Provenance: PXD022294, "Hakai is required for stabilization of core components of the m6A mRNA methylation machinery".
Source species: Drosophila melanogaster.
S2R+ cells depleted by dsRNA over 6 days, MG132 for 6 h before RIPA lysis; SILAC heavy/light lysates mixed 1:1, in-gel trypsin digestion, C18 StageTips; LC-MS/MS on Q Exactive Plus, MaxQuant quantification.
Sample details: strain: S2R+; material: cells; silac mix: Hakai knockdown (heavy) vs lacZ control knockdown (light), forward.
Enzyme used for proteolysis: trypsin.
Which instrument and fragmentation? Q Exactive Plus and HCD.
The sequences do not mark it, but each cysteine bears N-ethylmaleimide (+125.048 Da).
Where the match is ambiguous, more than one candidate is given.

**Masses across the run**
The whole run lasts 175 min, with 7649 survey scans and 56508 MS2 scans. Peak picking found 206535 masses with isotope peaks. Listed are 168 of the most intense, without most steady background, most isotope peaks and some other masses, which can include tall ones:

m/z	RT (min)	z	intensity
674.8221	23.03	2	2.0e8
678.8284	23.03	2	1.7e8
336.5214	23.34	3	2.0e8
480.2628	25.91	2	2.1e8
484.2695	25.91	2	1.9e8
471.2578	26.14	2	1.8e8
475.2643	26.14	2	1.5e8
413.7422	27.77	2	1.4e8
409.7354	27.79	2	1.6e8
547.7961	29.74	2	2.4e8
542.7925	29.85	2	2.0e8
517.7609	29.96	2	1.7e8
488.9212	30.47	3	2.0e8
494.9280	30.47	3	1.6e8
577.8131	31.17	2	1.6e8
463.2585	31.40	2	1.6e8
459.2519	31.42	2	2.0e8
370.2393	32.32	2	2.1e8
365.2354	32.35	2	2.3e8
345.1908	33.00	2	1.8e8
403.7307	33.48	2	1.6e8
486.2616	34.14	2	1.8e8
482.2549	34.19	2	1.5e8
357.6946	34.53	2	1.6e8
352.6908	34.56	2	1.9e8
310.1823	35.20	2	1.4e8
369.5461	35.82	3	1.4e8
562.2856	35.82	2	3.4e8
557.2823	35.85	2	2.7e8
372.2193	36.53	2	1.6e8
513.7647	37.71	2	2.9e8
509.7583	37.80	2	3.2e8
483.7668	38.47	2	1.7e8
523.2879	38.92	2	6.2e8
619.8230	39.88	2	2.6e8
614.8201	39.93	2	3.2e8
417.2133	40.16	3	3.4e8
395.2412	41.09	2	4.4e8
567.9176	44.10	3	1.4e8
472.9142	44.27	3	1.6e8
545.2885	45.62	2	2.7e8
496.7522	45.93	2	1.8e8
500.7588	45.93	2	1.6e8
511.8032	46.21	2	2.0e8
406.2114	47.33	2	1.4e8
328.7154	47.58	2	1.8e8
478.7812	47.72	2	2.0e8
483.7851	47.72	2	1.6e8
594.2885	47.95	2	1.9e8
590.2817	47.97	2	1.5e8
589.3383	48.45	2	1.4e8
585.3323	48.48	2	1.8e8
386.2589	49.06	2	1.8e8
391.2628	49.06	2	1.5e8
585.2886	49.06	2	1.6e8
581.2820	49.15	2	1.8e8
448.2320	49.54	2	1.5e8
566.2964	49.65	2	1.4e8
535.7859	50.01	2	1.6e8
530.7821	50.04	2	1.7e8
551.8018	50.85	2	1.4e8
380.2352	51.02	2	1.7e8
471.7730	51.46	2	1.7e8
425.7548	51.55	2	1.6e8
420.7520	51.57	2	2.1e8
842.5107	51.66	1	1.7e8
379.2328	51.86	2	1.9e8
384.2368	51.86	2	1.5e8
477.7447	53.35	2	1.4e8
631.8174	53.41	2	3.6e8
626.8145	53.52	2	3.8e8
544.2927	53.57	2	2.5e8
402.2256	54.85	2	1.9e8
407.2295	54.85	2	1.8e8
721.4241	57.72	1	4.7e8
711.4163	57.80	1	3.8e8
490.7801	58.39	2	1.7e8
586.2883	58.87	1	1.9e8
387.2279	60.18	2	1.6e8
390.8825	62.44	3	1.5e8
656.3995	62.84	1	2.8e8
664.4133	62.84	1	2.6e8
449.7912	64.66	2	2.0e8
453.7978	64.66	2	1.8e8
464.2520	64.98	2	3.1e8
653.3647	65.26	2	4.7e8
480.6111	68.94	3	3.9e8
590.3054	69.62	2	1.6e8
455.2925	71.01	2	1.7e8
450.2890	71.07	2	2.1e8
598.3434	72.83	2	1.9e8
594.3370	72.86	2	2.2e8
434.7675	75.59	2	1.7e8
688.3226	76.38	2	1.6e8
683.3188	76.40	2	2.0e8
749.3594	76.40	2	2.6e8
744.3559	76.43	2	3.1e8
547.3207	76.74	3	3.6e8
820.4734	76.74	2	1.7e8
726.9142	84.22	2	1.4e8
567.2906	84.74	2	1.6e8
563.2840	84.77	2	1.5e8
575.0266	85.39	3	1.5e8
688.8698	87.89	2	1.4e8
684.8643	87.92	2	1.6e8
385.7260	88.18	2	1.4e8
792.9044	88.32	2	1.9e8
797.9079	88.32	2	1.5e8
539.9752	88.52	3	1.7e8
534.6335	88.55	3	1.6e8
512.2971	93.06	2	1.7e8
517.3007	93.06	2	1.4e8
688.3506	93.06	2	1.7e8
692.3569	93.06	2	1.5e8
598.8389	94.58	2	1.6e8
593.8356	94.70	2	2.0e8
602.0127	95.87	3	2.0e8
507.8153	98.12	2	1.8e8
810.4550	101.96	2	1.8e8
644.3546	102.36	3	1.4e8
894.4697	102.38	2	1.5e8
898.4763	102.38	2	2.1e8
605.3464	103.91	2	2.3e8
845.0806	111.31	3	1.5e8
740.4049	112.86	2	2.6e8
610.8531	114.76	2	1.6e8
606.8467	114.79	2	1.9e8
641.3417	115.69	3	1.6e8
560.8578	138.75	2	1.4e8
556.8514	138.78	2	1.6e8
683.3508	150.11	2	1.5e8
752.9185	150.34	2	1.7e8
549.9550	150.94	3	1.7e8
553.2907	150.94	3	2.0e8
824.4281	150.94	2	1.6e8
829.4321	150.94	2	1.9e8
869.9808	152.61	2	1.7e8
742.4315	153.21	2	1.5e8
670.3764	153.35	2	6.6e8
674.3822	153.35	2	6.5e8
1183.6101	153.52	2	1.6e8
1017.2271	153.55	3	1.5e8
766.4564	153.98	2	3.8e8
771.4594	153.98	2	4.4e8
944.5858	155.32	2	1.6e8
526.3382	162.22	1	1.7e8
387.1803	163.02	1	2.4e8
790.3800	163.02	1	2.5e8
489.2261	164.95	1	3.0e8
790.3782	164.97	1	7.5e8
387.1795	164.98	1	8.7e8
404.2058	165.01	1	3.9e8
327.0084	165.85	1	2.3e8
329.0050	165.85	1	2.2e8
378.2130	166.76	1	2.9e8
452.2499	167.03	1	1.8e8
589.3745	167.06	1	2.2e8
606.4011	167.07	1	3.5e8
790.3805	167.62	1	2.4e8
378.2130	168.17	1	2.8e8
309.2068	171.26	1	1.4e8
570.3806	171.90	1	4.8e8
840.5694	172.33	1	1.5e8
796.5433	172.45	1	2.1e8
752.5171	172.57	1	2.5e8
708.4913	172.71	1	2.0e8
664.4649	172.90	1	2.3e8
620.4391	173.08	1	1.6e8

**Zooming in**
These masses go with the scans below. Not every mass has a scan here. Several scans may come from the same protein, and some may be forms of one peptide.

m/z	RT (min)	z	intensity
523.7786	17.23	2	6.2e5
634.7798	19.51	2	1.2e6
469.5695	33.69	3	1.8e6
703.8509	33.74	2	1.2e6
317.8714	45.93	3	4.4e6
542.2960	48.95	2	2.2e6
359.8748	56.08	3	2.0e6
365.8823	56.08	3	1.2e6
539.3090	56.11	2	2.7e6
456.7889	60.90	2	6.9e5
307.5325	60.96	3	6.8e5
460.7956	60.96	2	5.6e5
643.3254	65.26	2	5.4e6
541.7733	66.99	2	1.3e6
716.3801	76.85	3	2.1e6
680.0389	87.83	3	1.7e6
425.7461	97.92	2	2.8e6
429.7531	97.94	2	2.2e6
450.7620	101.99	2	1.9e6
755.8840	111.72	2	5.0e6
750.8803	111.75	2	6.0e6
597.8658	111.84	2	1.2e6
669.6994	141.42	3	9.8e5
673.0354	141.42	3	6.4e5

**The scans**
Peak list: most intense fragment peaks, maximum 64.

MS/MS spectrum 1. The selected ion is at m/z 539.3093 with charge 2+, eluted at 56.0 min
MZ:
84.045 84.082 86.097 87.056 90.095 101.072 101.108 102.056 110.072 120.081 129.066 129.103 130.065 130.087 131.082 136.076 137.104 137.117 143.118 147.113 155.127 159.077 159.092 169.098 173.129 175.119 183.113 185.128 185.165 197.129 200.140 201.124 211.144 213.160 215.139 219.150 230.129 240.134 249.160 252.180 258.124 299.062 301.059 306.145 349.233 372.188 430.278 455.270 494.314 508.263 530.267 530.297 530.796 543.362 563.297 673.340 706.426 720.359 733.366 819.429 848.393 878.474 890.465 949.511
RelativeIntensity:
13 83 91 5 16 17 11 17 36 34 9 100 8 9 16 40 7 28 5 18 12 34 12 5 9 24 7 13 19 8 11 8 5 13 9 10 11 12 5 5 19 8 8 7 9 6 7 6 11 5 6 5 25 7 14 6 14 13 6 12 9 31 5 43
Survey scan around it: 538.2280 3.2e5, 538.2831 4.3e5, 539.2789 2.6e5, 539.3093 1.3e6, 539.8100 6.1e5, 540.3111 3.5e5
Annotated peaks:
- 175.119: y_1 +R
- 430.278: y_4 +ALA
- 543.362: y_5 +L
- 706.426: y_6 +Y
- 878.474: y_8 +GD
- 949.511: y_9 +A
- 200.140: b_2 +KA
- 372.188: b_4 +GD
- 183.113: b_2-NH3
- 240.134: b_3-NH3
- 101.108: a_1
- 530.297: p-H2O++
- 530.796: p-NH3++
- 84.082: imm(K-NH3)
- 86.097: imm(L/I)
- 136.076: imm(Y)
Peptide candidates: {"KAGDYLALAR": "very strong, 99%"}

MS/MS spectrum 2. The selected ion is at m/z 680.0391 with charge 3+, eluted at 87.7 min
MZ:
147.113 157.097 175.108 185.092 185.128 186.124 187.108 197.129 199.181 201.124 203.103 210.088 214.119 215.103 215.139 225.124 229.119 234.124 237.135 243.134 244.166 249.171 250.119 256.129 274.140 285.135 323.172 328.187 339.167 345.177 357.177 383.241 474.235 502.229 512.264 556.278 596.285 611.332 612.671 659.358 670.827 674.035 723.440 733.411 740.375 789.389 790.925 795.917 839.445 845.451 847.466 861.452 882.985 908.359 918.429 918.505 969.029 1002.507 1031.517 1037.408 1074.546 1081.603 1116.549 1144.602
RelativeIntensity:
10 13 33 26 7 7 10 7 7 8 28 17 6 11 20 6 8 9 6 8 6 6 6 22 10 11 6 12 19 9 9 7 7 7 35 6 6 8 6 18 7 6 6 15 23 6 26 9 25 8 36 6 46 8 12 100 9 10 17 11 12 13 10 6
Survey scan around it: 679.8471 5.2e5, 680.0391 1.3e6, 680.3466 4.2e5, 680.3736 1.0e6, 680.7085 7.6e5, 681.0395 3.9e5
Annotated peaks:
- 147.113: y_1 +K
- 383.241: y_3 +HV
- 1081.603: y_9
- 733.411: y_12++ +DRL
- 790.925: y_13++ +D
- 847.466: y_14++ +L
- 882.985: y_15++ +A
- 918.505: y_16++ +A
- 612.671: y_16+++
- 969.029: y_17++ +T
- 203.103: b_2 +TT
- 274.140: b_3 +A
- 345.177: b_4 +A
- 185.092: b_2-H2O
- 256.129: b_3-H2O
- 175.108: a_2
- 674.035: p-H2O+++
- 185.128: int(AL)
- 201.124: int(LS)
- 215.139: int(LE-CO)
- 225.124: int(LE-H2O)
- 229.119: int(LD)
- 237.135: int(HV)
- 243.134: int(LE)
Peptide candidates: {"TTAALDDRLSLEQLQHVK": "very strong, 99%"}

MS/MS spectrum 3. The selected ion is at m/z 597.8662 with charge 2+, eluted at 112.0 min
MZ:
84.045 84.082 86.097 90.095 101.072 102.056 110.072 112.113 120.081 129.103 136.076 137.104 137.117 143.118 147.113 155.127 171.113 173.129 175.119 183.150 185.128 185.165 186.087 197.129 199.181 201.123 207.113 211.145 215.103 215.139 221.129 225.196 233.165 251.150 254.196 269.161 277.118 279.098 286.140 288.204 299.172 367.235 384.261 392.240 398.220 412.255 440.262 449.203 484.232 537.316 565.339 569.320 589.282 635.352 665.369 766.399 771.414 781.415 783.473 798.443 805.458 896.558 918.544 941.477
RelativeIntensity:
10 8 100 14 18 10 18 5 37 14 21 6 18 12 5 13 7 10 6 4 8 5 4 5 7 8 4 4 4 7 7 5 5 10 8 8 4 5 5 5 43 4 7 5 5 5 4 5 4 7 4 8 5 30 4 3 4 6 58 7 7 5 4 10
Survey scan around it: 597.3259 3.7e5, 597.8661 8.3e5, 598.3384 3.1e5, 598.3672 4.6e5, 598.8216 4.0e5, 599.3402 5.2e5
Annotated peaks:
- 175.119: y_1 +R
- 783.473: y_7
- 392.240: y_7++
- 896.558: y_8 +I
- 171.113: b_2 +IG
- 299.172: b_3 +Q
- 412.255: b_4 +I
- 143.118: a_2
- 384.261: a_4
- 84.045: imm(E-H2O)
- 86.097: imm(L/I)
- 101.072: imm(Q)
- 102.056: imm(E)
Peptide candidates: {"IGQIPVELLGR": "weak, 45%"}

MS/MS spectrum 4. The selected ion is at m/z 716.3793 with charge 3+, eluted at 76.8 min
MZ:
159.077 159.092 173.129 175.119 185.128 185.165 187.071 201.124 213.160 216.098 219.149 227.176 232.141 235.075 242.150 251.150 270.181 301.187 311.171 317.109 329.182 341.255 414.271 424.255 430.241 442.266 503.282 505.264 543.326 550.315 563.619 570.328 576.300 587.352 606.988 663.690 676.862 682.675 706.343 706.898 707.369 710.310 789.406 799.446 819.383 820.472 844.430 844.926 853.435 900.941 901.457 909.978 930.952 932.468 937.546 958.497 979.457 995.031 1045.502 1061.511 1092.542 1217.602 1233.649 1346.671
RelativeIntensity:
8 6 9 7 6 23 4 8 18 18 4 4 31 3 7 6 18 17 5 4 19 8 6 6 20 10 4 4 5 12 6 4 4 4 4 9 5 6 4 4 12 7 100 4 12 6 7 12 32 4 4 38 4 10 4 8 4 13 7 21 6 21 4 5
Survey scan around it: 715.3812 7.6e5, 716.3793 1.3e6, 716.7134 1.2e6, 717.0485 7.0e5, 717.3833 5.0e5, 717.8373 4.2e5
Annotated peaks:
- 175.119: y_1 +R
- 232.141: y_2 +G
- 550.315: y_10++
- 789.406: y_14++
- 853.435: y_15++ +Q
- 909.978: y_16++ +L
- 995.031: y_18++ +GL
- 663.690: y_18+++
- 159.077: b_2 +SA
- 216.098: b_3 +G
- 329.182: b_4 +L
- 442.266: b_5 +L
- 570.328: b_6 +Q
- 958.497: b_18++
- 844.430: y_15-H2O++
- 844.926: y_15-NH3++
- 901.457: y_16-NH3++
- 311.171: b_4-H2O
- 424.255: b_5-H2O
- 301.187: a_4
- 414.271: a_5
- 185.165: int(IV-CO)
- 213.160: int(IV)
- 227.176: int(LL)
- 242.150: int(LQ)
Peptide candidates: {"SAGLLQPEHDGREIVVVDGR": "strong, 90%"}

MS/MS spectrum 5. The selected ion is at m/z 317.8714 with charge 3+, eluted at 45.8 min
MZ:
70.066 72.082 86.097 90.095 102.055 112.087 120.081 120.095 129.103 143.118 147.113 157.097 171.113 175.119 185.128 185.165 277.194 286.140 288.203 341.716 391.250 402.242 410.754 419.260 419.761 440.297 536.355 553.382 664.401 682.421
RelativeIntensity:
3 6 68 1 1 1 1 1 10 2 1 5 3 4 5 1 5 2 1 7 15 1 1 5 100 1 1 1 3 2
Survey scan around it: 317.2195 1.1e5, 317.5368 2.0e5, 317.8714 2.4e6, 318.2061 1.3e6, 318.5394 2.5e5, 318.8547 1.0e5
Annotated peaks: no ion series assigned
Peptide candidates: unknown

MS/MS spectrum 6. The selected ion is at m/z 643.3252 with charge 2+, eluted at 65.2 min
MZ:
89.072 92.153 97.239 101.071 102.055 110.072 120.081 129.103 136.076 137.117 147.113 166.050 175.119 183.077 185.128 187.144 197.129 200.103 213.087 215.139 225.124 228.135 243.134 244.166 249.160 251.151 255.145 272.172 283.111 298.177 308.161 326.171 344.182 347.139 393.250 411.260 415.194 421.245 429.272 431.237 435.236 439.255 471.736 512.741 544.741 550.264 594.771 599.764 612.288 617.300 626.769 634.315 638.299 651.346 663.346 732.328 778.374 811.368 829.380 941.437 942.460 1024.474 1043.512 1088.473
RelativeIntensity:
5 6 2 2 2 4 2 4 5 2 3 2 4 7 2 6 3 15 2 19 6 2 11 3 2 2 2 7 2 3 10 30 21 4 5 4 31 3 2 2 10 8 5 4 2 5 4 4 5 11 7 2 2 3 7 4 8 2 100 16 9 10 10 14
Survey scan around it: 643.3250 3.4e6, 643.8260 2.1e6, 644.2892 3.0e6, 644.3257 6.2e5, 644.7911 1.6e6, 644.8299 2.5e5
Annotated peaks:
- 175.119: y_1 +R
- 431.237: y_4 +QAG
- 617.300: y_6 +GE
- 732.328: y_7 +D
- 829.380: y_8 +P
- 415.194: y_8++
- 942.460: y_9 +L
- 471.736: y_9++
- 1043.512: y_10 +T
- 243.134: b_2 +EL
- 344.182: b_3 +T
- 811.368: y_8-H2O
- 225.124: b_2-H2O
- 326.171: b_3-H2O
- 439.255: b_4-H2O
- 102.055: a_1
- 215.139: a_2
- 634.315: p-H2O++
- 213.087: int(PD)
- 101.071: imm(Q)
Peptide candidates: {"ELTLPDGEQAGR": "very strong, 99%"}
Probably co-isolated: AQM[Oxidation]YDLDYPR (2+, m/z 644.29): b_2 200.103, y_2 272.172, b_3 347.139, y_3 435.236, y_4 550.264, y_5 663.346, y_6 778.374, y_7 941.437, y_8 1088.473

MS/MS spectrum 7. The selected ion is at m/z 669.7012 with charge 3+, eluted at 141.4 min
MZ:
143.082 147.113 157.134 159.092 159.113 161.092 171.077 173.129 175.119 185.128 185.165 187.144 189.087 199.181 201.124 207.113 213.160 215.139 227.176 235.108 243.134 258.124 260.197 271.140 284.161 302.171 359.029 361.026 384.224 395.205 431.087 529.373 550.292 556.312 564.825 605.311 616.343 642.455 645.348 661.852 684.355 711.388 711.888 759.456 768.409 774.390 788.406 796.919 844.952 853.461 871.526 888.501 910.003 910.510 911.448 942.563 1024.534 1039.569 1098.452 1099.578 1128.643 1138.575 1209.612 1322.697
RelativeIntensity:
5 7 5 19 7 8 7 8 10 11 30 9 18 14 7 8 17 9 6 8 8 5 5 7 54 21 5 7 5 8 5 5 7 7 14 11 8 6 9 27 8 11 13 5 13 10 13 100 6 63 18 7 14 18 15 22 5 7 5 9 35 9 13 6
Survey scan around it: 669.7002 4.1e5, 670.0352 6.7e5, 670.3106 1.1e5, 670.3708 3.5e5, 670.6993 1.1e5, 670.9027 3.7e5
Annotated peaks:
- 175.119: y_1 +R
- 395.205: y_3 +GY
- 645.348: y_5 +HL
- 774.390: y_6 +E
- 911.448: y_7 +H
- 1024.534: y_8 +L
- 1138.575: y_9 +N
- 1209.612: y_10 +A
- 605.311: y_10++
- 1322.697: y_11 +L
- 661.852: y_11++
- 711.388: y_12++ +V
- 768.409: y_13++ +N
- 796.919: y_14++ +G
- 853.461: y_15++ +I
- 910.003: y_16++ +I
- 189.087: b_2 +ST
- 302.171: b_3 +I
- 788.406: y_14-NH3++
- 844.952: y_15-NH3++
- 171.077: b_2-H2O
- 284.161: b_3-H2O
- 161.092: a_2
- 157.134: int(LA-CO)
- 185.128: int(LA)
- 185.165: int(VL-CO)
- 187.144: int(TI-CO)
- 199.181: int(II-CO)
- 213.160: int(VL)
- 215.139: int(TI)
- 227.176: int(II)
- 271.140: int(GNV)
- 384.224: int(IGNV)
- 711.888: y_12++ isotope
- 910.510: y_16++ isotope
Peptide candidates: {"STIIGNVLANLHEHLGYR": "very strong, 99%"}

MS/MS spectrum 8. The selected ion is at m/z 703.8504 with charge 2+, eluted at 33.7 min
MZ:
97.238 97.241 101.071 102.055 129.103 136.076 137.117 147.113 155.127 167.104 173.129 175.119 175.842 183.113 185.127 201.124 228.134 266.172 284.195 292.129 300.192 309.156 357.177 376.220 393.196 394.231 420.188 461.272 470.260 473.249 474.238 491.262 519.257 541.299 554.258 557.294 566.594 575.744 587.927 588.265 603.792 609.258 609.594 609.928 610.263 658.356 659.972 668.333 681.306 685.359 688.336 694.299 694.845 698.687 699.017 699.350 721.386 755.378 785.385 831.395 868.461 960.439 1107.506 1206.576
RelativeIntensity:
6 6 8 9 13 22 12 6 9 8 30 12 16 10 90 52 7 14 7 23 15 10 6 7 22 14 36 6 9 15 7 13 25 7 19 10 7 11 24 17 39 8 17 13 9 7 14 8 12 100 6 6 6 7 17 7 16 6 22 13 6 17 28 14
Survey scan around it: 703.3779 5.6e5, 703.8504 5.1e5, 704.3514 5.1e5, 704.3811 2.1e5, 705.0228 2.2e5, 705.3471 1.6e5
Annotated peaks:
- 175.119: y_1 +R
- 473.249: y_4 +NSP
- 831.395: y_7 +KDD
- 960.439: y_8 +E
- 1107.506: y_9 +F
- 554.258: y_9++
- 1206.576: y_10 +V
- 603.792: y_10++
- 201.124: b_2 +TV
- 300.192: b_3 +V
- 183.113: b_2-H2O
- 173.129: a_2
- 694.845: p-H2O++
- 102.055: imm(E)
Peptide candidates: {"TVVFEKDDNSPR": "very strong, 99%"}

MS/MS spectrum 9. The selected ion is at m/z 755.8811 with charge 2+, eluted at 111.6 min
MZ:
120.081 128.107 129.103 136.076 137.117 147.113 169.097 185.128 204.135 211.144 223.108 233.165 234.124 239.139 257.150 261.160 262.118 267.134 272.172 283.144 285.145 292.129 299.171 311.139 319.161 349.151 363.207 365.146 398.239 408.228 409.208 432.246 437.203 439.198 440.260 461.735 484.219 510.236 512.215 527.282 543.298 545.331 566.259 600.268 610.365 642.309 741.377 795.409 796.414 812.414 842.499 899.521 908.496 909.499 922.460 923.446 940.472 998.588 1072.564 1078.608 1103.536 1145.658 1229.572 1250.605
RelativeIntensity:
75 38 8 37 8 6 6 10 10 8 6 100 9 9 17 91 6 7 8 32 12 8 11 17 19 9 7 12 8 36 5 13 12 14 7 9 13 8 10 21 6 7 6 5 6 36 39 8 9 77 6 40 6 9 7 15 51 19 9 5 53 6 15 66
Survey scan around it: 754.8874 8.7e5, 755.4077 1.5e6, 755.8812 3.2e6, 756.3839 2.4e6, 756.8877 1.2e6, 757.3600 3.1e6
Annotated peaks:
- 185.128: y_1 +R[Label:13C(6)15N(4)]
- 299.171: y_2 +N
- 398.239: y_3 +V
- 527.282: y_4 +E
- 642.309: y_5 +D
- 741.377: y_6 +V
- 812.414: y_7 +A
- 940.472: y_8 +Q
- 1103.536: y_9 +Y
- 1250.605: y_10 +F
- 261.160: b_2 +FI
- 408.228: b_3 +F
- 922.460: y_8-H2O
- 923.446: y_8-NH3
- 461.735: y_8-H2O++
- 233.165: a_2
- 283.144: int(FY-CO)
- 292.129: int(YQ)
- 311.139: int(FY)
- 439.198: int(FYQ)
- 510.236: int(FYQA)
- 120.081: imm(F)
- 136.076: imm(Y)
Peptide candidates: {"FIFYQAVDEVNR[Label:13C(6)15N(4)]": "very strong, 99%"}

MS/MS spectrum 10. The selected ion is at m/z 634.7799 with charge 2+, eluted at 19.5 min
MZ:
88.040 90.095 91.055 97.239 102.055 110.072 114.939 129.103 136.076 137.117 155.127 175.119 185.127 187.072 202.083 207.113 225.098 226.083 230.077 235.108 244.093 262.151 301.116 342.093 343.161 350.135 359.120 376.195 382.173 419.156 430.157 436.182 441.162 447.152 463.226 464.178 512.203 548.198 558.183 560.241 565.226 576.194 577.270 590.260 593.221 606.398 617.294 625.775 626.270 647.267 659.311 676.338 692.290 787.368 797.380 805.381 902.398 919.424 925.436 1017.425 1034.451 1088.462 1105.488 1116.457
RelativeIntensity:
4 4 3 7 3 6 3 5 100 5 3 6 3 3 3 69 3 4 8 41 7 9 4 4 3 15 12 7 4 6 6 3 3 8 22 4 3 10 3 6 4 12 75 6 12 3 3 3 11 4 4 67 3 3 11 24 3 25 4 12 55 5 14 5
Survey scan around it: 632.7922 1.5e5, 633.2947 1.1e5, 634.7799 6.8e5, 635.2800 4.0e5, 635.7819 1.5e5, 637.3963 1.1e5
Annotated peaks:
- 175.119: y_1 +R
- 262.151: y_2 +S
- 376.195: y_3 +N
- 463.226: y_4 +S
- 577.270: y_5 +N
- 676.338: y_6 +V
- 805.381: y_7 +E
- 919.424: y_8 +N
- 1034.451: y_9 +D
- 1105.488: y_10 +A
- 235.108: b_2 +YA
- 350.135: b_3 +D
- 464.178: b_4 +N
- 593.221: b_5 +E
- 692.290: b_6 +V
- 560.241: y_5-NH3
- 659.311: y_6-NH3
- 787.368: y_7-H2O
- 902.398: y_8-NH3
- 1017.425: y_9-NH3
- 1088.462: y_10-NH3
- 447.152: b_4-NH3
- 576.194: b_5-NH3
- 207.113: a_2
- 436.182: a_4
- 565.226: a_5
- 625.775: p-H2O++
- 626.270: p-NH3++
- 187.072: int(AD)
- 202.083: int(NS)
- 226.083: int(NE-H2O)
- 230.077: int(DN)
- 244.093: int(NE)
- 301.116: int(ADN)
- 343.161: int(NEV)
- 359.120: int(DNE)
- 430.157: int(ADNE)
- 88.040: imm(D)
- 102.055: imm(E)
- 136.076: imm(Y)
Peptide candidates: {"YADNEVNSNSR": "very strong, 99%"}

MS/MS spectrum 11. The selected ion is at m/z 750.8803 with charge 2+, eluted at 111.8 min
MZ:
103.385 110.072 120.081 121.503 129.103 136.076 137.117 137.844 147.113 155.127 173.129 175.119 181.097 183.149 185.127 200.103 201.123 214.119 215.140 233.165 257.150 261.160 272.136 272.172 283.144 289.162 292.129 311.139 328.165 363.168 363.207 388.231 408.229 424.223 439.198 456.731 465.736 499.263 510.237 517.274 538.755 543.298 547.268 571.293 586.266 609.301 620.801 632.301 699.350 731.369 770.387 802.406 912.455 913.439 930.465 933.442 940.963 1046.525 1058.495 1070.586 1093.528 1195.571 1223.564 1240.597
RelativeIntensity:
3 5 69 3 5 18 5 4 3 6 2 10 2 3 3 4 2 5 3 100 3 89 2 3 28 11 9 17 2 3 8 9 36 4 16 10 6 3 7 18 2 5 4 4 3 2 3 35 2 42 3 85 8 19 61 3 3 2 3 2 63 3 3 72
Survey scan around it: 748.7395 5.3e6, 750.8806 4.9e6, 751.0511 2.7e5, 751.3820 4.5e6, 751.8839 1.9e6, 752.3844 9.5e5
Relative to scan 9, the neutral mass is about 10.00 Da lighter. Shared peaks include scan 9's b_2 and b_3. Moved by the same mass: that scan's y_2 to 289.162, y_3 to 388.231, y_4 to 517.274, y_5 to 632.301, y_6 to 731.369.
Annotated peaks:
- 175.119: y_1 +R
- 289.162: y_2 +N
- 388.231: y_3 +V
- 517.274: y_4 +E
- 632.301: y_5 +D
- 731.369: y_6 +V
- 802.406: y_7 +A
- 930.465: y_8 +Q
- 465.736: y_8++
- 1093.528: y_9 +Y
- 547.268: y_9++
- 1240.597: y_10 +F
- 620.801: y_10++
- 261.160: b_2 +FI
- 408.229: b_3 +F
- 571.293: b_4 +Y
- 699.350: b_5 +Q
- 770.387: b_6 +A
- 272.136: y_2-NH3
- 499.263: y_4-H2O
- 912.455: y_8-H2O
- 913.439: y_8-NH3
- 456.731: y_8-H2O++
- 538.755: y_9-NH3++
- 1223.564: y_10-NH3
- 1195.571: b_10-NH3
- 233.165: a_2
- 543.298: a_4
- 200.103: int(QA)
- 214.119: int(VN)
- 283.144: int(FY-CO)
- 292.129: int(YQ)
- 311.139: int(FY)
- 363.168: int(YQA)
- 424.223: int(IFY)
- 439.198: int(FYQ)
- 510.237: int(FYQA)
- 120.081: imm(F)
- 136.076: imm(Y)
Peptide candidates: {"FIFYQAVDEVNR": "very strong, 99%"}

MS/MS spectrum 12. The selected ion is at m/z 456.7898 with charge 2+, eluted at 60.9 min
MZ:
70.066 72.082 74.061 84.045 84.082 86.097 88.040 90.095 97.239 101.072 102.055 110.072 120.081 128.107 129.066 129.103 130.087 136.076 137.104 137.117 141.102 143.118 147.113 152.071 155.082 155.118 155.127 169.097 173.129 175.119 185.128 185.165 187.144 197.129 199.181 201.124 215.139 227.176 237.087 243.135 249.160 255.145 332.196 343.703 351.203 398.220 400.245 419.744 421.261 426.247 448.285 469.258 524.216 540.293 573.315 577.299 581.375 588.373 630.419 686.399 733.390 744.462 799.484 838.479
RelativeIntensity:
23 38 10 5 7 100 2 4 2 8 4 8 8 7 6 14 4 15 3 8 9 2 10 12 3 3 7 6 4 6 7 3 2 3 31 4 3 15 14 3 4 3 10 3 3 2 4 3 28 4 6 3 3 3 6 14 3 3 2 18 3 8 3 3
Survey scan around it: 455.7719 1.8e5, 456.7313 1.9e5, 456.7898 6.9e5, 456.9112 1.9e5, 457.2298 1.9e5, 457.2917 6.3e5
Annotated peaks:
- 147.113: y_1 +K
- 426.247: y_4 +HAA
- 573.315: y_5 +F
- 686.399: y_6 +L
- 343.703: y_6++
- 799.484: y_7 +L
- 400.245: y_7++
- 227.176: b_2 +LL
- 129.103: y_1-H2O
- 130.087: y_1-NH3
- 201.124: y_2-NH3
- 199.181: a_2
- 398.220: int(LFH)
- 469.258: int(LFHA)
- 84.082: imm(K-NH3)
- 86.097: imm(L/I)
- 110.072: imm(H)
- 120.081: imm(F)
Peptide candidates: {"LLLFHAAK": "very strong, 99%"}

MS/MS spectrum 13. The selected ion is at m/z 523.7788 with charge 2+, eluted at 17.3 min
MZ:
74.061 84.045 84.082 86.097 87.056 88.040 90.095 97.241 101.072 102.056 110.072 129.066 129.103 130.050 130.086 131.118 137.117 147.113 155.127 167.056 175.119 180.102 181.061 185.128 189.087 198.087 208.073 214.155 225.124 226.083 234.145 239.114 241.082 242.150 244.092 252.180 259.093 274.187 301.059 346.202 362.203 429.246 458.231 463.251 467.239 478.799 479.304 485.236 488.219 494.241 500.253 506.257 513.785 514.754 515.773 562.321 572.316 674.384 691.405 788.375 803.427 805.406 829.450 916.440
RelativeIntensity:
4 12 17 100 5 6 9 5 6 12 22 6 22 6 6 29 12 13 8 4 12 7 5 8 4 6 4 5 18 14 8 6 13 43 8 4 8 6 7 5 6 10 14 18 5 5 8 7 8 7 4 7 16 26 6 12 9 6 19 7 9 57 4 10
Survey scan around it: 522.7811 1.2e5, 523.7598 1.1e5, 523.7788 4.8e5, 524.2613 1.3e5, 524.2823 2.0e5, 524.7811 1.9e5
Annotated peaks:
- 147.113: y_1 +K
- 234.145: y_2 +S
- 362.203: y_3 +Q
- 463.251: y_4 +T
- 562.321: y_5 +V
- 805.406: y_7 +NE
- 467.239: y_8++ +Q
- 242.150: b_2 +LQ
- 485.236: b_4 +NE
- 129.103: y_1-H2O
- 130.086: y_1-NH3
- 788.375: y_7-NH3
- 916.440: y_8-NH3
- 458.231: y_8-H2O++
- 225.124: b_2-NH3
- 214.155: a_2
- 226.083: int(NE-H2O)
- 244.092: int(NE)
- 74.061: imm(T)
- 84.045: imm(E-H2O)
- 84.082: imm(K-NH3)
- 86.097: imm(L/I)
- 87.056: imm(N)
- 101.072: imm(Q)
- 102.056: imm(E)
Peptide candidates: {"LQNEVTQSK": "very strong, 99%"}

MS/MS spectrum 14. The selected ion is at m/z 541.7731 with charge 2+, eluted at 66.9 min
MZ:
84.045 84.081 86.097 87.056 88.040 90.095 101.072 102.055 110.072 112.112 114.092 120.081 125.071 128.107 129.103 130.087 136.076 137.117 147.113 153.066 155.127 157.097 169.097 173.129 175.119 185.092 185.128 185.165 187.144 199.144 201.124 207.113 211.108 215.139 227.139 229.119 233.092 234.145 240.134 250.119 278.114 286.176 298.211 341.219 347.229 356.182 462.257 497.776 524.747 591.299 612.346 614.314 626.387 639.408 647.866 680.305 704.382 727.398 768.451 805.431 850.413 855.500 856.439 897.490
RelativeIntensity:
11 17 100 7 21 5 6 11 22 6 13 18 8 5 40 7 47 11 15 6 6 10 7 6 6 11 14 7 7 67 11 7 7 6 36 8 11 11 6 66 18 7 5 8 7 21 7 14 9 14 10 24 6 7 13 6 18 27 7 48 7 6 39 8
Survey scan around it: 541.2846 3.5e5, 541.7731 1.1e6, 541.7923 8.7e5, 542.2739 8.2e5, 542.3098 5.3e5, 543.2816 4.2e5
Annotated peaks:
- 147.113: y_1 +K
- 234.145: y_2 +S
- 347.229: y_3 +L
- 462.257: y_4 +D
- 591.299: y_5 +E
- 704.382: y_6 +I
- 805.431: y_7 +T
- 278.114: b_2 +NY
- 129.103: y_1-H2O
- 130.087: y_1-NH3
- 87.056: a_1
- 250.119: a_2
- 84.045: imm(E-H2O)
- 84.081: imm(K-NH3)
- 86.097: imm(L/I)
- 88.040: imm(D)
- 102.055: imm(E)
- 136.076: imm(Y)
Peptide candidates: {"NYTIEDLSK": "very strong, 99%"}

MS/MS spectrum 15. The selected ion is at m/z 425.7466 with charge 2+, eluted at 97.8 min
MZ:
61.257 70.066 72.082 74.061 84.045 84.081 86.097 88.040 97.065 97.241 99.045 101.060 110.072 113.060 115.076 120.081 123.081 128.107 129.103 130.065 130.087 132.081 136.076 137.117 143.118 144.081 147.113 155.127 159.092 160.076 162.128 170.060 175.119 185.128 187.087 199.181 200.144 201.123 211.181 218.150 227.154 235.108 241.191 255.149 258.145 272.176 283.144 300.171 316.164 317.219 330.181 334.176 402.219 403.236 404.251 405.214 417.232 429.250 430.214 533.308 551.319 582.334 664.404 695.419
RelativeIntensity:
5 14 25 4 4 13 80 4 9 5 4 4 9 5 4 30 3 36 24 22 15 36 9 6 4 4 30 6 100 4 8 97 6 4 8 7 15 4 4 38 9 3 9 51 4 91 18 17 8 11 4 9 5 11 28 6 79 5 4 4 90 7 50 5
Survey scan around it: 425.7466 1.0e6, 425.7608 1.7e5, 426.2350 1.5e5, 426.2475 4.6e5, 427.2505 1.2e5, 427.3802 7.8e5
Annotated peaks:
- 147.113: y_1 +K
- 218.150: y_2 +A
- 317.219: y_3 +V
- 404.251: y_4 +S
- 551.319: y_5 +F
- 664.404: y_6 +L
- 300.171: b_2 +WL
- 129.103: y_1-H2O
- 130.087: y_1-NH3
- 201.123: y_2-NH3
- 533.308: y_5-H2O
- 272.176: a_2
- 417.232: p-NH3++
- 235.108: int(FS)
- 258.145: int(SVA)
- 316.164: int(FSV-H2O)
- 334.176: int(FSV)
- 405.214: int(FSVA)
- 72.082: imm(V)
- 84.081: imm(K-NH3)
- 86.097: imm(L/I)
- 120.081: imm(F)
- 159.092: imm(W)
Peptide candidates: {"WLFSVAK": "very strong, 99%"}

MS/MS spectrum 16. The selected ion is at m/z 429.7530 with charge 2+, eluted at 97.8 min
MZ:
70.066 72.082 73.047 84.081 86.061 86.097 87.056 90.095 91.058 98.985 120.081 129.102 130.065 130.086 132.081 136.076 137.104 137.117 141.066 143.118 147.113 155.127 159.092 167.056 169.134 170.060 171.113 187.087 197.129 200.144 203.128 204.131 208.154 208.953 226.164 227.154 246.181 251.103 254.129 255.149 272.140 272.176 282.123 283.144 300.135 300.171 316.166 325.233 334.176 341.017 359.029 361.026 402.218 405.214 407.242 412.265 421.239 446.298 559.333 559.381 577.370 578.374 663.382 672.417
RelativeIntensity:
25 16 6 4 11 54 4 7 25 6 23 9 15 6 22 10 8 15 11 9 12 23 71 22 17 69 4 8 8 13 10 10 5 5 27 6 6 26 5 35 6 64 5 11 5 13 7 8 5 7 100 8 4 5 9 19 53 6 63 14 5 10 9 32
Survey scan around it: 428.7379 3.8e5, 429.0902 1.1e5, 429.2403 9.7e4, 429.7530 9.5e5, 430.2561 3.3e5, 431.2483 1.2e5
Against scan 15, the neutral mass is about 8.01 Da heavier. Recurring here: that scan's b_2. Moved by the same mass: that scan's y_1 to 155.127, y_2 to 226.164, y_3 to 325.233, y_4 to 412.265, y_5 to 559.333.
Annotated peaks:
- 155.127: y_1 +K[Label:13C(6)15N(2)]
- 226.164: y_2 +A
- 325.233: y_3 +V
- 412.265: y_4 +S
- 559.333: y_5 +F
- 672.417: y_6 +L
- 300.171: b_2 +WL
- 137.117: y_1-H2O
- 208.154: y_2-H2O
- 272.176: a_2
- 421.239: p-NH3++
- 143.118: int(VA-CO)
- 171.113: int(VA)
- 316.166: int(FSV-H2O)
- 334.176: int(FSV)
- 405.214: int(FSVA)
- 72.082: imm(V)
- 86.097: imm(L/I)
- 120.081: imm(F)
- 159.092: imm(W)
Peptide candidates: {"WLFSVAK[Label:13C(6)15N(2)]": "very strong, 99%"}

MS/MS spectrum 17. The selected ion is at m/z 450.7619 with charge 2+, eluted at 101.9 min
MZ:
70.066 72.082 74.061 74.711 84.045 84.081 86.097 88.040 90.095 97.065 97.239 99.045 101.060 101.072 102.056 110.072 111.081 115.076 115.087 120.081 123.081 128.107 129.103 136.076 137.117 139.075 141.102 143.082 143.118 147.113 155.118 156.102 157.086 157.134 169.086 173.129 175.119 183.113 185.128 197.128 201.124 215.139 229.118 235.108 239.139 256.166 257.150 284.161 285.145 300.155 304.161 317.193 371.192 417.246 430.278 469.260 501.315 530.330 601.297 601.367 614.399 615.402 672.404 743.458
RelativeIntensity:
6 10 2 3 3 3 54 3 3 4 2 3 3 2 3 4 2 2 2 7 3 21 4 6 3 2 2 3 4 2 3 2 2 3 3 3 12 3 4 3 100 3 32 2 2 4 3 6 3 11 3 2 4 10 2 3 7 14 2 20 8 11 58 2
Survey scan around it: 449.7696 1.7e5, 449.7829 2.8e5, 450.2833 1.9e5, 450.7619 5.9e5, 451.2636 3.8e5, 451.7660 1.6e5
Annotated peaks:
- 175.119: y_1 +R
- 304.161: y_2 +E
- 417.246: y_3 +L
- 530.330: y_4 +L
- 601.367: y_5 +A
- 672.404: y_6 +A
- 229.118: b_2 +DI
- 300.155: b_3 +A
- 371.192: b_4 +A
- 88.040: a_1
- 201.124: a_2
- 115.087: int(AA-CO)
- 143.082: int(AA)
- 157.134: int(IA-CO)
- 185.128: int(IA)
- 256.166: int(IAA)
- 84.045: imm(E-H2O)
- 86.097: imm(L/I)
- 102.056: imm(E)
Peptide candidates: {"DIAALLER": "very strong, 99%"}

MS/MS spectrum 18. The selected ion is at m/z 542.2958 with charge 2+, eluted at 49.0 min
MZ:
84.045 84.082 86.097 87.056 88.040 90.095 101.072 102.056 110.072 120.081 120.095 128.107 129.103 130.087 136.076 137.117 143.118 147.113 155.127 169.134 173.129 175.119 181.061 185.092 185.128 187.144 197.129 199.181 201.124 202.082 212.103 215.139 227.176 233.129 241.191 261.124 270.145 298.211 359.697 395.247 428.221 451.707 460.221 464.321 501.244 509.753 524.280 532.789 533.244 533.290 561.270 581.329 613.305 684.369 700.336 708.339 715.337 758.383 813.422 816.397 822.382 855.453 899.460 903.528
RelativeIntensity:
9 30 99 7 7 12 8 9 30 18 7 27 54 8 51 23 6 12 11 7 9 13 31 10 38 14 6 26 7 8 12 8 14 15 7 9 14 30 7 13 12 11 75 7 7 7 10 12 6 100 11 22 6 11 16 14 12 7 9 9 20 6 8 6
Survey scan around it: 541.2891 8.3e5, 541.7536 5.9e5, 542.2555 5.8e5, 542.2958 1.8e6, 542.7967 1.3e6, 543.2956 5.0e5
Annotated peaks: no ion series assigned
Peptide candidates: no confident match

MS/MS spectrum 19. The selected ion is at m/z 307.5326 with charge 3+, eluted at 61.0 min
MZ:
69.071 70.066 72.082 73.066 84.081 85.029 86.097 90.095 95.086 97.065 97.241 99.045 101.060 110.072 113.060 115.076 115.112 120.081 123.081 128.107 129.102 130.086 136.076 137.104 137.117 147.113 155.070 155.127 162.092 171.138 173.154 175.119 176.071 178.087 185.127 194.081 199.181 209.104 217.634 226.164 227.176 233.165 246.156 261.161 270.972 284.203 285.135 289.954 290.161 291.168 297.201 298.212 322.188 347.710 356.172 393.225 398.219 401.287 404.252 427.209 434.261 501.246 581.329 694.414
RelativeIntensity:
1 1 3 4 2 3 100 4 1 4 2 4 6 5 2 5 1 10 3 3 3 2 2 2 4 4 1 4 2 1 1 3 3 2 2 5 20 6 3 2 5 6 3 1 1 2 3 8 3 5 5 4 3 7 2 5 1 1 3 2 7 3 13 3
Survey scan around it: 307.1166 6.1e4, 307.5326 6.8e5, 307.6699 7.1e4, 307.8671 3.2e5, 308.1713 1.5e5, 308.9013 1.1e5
Compared with scan 12, the neutral mass is about 8.01 Da heavier. Recurring here: that scan's b_2. Shifted by that mass, divided by the ion's charge: scan 12's y_1 to 155.127, y_4 to 434.261, y_5 to 581.329, y_6 to 694.414, y_6++ to 347.710.
Annotated peaks:
- 155.127: y_1 +K[Label:13C(6)15N(2)]
- 226.164: y_2 +A
- 297.201: y_3 +A
- 434.261: y_4 +H
- 217.634: y_4++
- 581.329: y_5 +F
- 291.168: y_5++
- 694.414: y_6 +L
- 347.710: y_6++
- 404.252: y_7++ +L
- 227.176: b_2 +LL
- 137.117: y_1-H2O
- 199.181: a_2
- 209.104: int(HA)
- 233.165: int(LF-CO)
- 261.161: int(LF)
- 285.135: int(FH)
- 356.172: int(FHA)
- 398.219: int(LFH)
- 427.209: int(FHAA)
- 86.097: imm(L/I)
- 110.072: imm(H)
- 120.081: imm(F)
Peptide candidates: {"LLLFHAAK[Label:13C(6)15N(2)]": "very strong, 99%"}

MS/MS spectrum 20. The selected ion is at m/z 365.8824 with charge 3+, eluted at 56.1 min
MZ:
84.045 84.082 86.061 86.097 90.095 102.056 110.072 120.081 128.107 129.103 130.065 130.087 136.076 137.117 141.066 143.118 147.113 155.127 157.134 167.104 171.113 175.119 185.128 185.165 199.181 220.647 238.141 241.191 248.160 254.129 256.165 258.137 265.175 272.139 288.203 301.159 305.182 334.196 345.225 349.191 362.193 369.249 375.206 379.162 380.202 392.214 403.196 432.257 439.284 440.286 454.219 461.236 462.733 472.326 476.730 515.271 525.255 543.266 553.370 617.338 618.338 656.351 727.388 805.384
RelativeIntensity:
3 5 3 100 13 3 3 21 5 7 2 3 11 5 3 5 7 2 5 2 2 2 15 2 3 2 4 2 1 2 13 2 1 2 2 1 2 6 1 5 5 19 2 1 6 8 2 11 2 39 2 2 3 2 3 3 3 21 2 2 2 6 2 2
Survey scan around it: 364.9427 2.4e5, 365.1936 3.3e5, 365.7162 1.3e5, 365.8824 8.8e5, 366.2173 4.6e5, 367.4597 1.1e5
Annotated peaks:
- 185.128: y_1 +R[Label:13C(6)15N(4)]
- 256.165: y_2 +A
- 369.249: y_3 +L
- 440.286: y_4 +A
- 220.647: y_4++
- 553.370: y_5 +L
- 265.175: b_3 +K[Label:13C(6)15N(2)]AG
- 380.202: b_4 +D
- 543.266: b_5 +Y
- 272.139: b_5++
- 656.351: b_6 +L
- 727.388: b_7 +A
- 362.193: b_4-H2O
- 525.255: b_5-H2O
- 515.271: a_5
- 86.097: imm(L/I)
- 136.076: imm(Y)
Peptide candidates: {"K[Label:13C(6)15N(2)]AGDYLALAR[Label:13C(6)15N(4)]": "very strong, 99%"}

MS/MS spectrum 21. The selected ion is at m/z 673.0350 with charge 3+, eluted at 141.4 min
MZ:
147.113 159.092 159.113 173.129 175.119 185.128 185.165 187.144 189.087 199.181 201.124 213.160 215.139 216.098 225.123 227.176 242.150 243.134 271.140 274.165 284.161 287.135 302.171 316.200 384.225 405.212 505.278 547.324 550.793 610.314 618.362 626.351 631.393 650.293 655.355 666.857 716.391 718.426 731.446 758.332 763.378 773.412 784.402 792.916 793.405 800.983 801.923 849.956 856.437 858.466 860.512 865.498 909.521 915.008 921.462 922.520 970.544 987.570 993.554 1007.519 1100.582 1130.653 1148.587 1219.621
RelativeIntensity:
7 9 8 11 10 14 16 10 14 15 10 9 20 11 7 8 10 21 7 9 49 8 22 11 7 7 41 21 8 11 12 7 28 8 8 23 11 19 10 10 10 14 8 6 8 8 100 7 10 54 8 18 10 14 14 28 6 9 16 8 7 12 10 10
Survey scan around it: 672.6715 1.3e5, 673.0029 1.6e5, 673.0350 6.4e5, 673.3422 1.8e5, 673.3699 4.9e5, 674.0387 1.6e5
Relative to scan 7, the neutral mass is about 10.00 Da heavier. The peaks in common include that scan's b_2 and b_3. Moved by the same mass: scan 7's y_3 to 405.212, y_5 to 655.355, y_6 to 784.402, y_7 to 921.462, y_9 to 1148.587.
Annotated peaks:
- 185.128: y_1 +R[Label:13C(6)15N(4)]
- 405.212: y_3 +GY
- 655.355: y_5 +HL
- 784.402: y_6 +E
- 921.462: y_7 +H
- 1148.587: y_9 +NL
- 1219.621: y_10 +A
- 610.314: y_10++
- 666.857: y_11++ +L
- 716.391: y_12++ +V
- 773.412: y_13++ +N
- 801.923: y_14++ +G
- 858.466: y_15++ +I
- 915.008: y_16++ +I
- 189.087: b_2 +ST
- 302.171: b_3 +I
- 792.916: y_14-H2O++
- 793.405: y_14-NH3++
- 849.956: y_15-NH3++
- 284.161: b_3-H2O
- 185.165: int(VL-CO)
- 187.144: int(TI-CO)
- 199.181: int(II-CO)
- 213.160: int(VL)
- 215.139: int(TI)
- 227.176: int(II)
- 271.140: int(GNV)
- 384.225: int(IGNV)
Peptide candidates: {"STIIGNVLANLHEHLGYR[Label:13C(6)15N(4)]": "very strong, 99%"}

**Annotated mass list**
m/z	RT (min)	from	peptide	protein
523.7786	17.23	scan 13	LQNEVTQSK	Mhcl
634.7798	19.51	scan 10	YADNEVNSNSR	Mhcl
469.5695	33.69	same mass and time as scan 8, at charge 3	TVVFEKDDNSPR	Mhcl
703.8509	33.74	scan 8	TVVFEKDDNSPR	Mhcl
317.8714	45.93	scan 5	no label	-
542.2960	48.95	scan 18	no label	-
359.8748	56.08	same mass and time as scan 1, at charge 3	KAGDYLALAR	Snx27
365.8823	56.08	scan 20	K[Label:13C(6)15N(2)]AGDYLALAR[Label:13C(6)15N(4)]	Snx27
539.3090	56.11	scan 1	KAGDYLALAR	Snx27
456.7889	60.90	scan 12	LLLFHAAK	ArgRS-m
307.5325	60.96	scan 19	LLLFHAAK[Label:13C(6)15N(2)]	ArgRS-m
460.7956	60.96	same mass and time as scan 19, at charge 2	LLLFHAAK[Label:13C(6)15N(2)]	ArgRS-m
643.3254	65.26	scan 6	ELTLPDGEQAGR	Snx27
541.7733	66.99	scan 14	NYTIEDLSK	ArgRS-m
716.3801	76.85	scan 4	SAGLLQPEHDGREIVVVDGR	ArgRS-m
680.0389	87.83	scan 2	TTAALDDRLSLEQLQHVK	ArgRS-m
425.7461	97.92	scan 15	WLFSVAK	Snx27
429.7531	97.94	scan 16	WLFSVAK[Label:13C(6)15N(2)]	Snx27
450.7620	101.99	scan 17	DIAALLER	ArgRS-m
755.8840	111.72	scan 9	FIFYQAVDEVNR[Label:13C(6)15N(4)]	Snx27
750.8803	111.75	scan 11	FIFYQAVDEVNR	Snx27
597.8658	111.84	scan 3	IGQIPVELLGR (only a guess)	HPS1, if the peptide is right
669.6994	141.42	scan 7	STIIGNVLANLHEHLGYR	ArgRS-m
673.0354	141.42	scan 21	STIIGNVLANLHEHLGYR[Label:13C(6)15N(4)]	ArgRS-m

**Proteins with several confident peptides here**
- Scans 1, 6, 9, 11, 15, 16 and 20: 4 peptides of LD13361p (Snx27, Q9W486). These scans cover residues 363-393 and 413-422 of its 531 residues.
- Scans 2, 4, 7, 12, 14, 17, 19 and 21: 6 peptides of Probable arginine--tRNA ligase, mitochondrial (ArgRS-m, Q8SXK2). These scans cover residues 157-174, 258-266, 298-317, 334-341, 368-385 and 569-576 of its 594 residues.
- Scans 8, 10 and 13: 3 peptides of Myosin heavy chain-like, isoform G (Mhcl, Q0KI67). These scans cover residues 1994-2002 and 2133-2155 of its 2160 residues.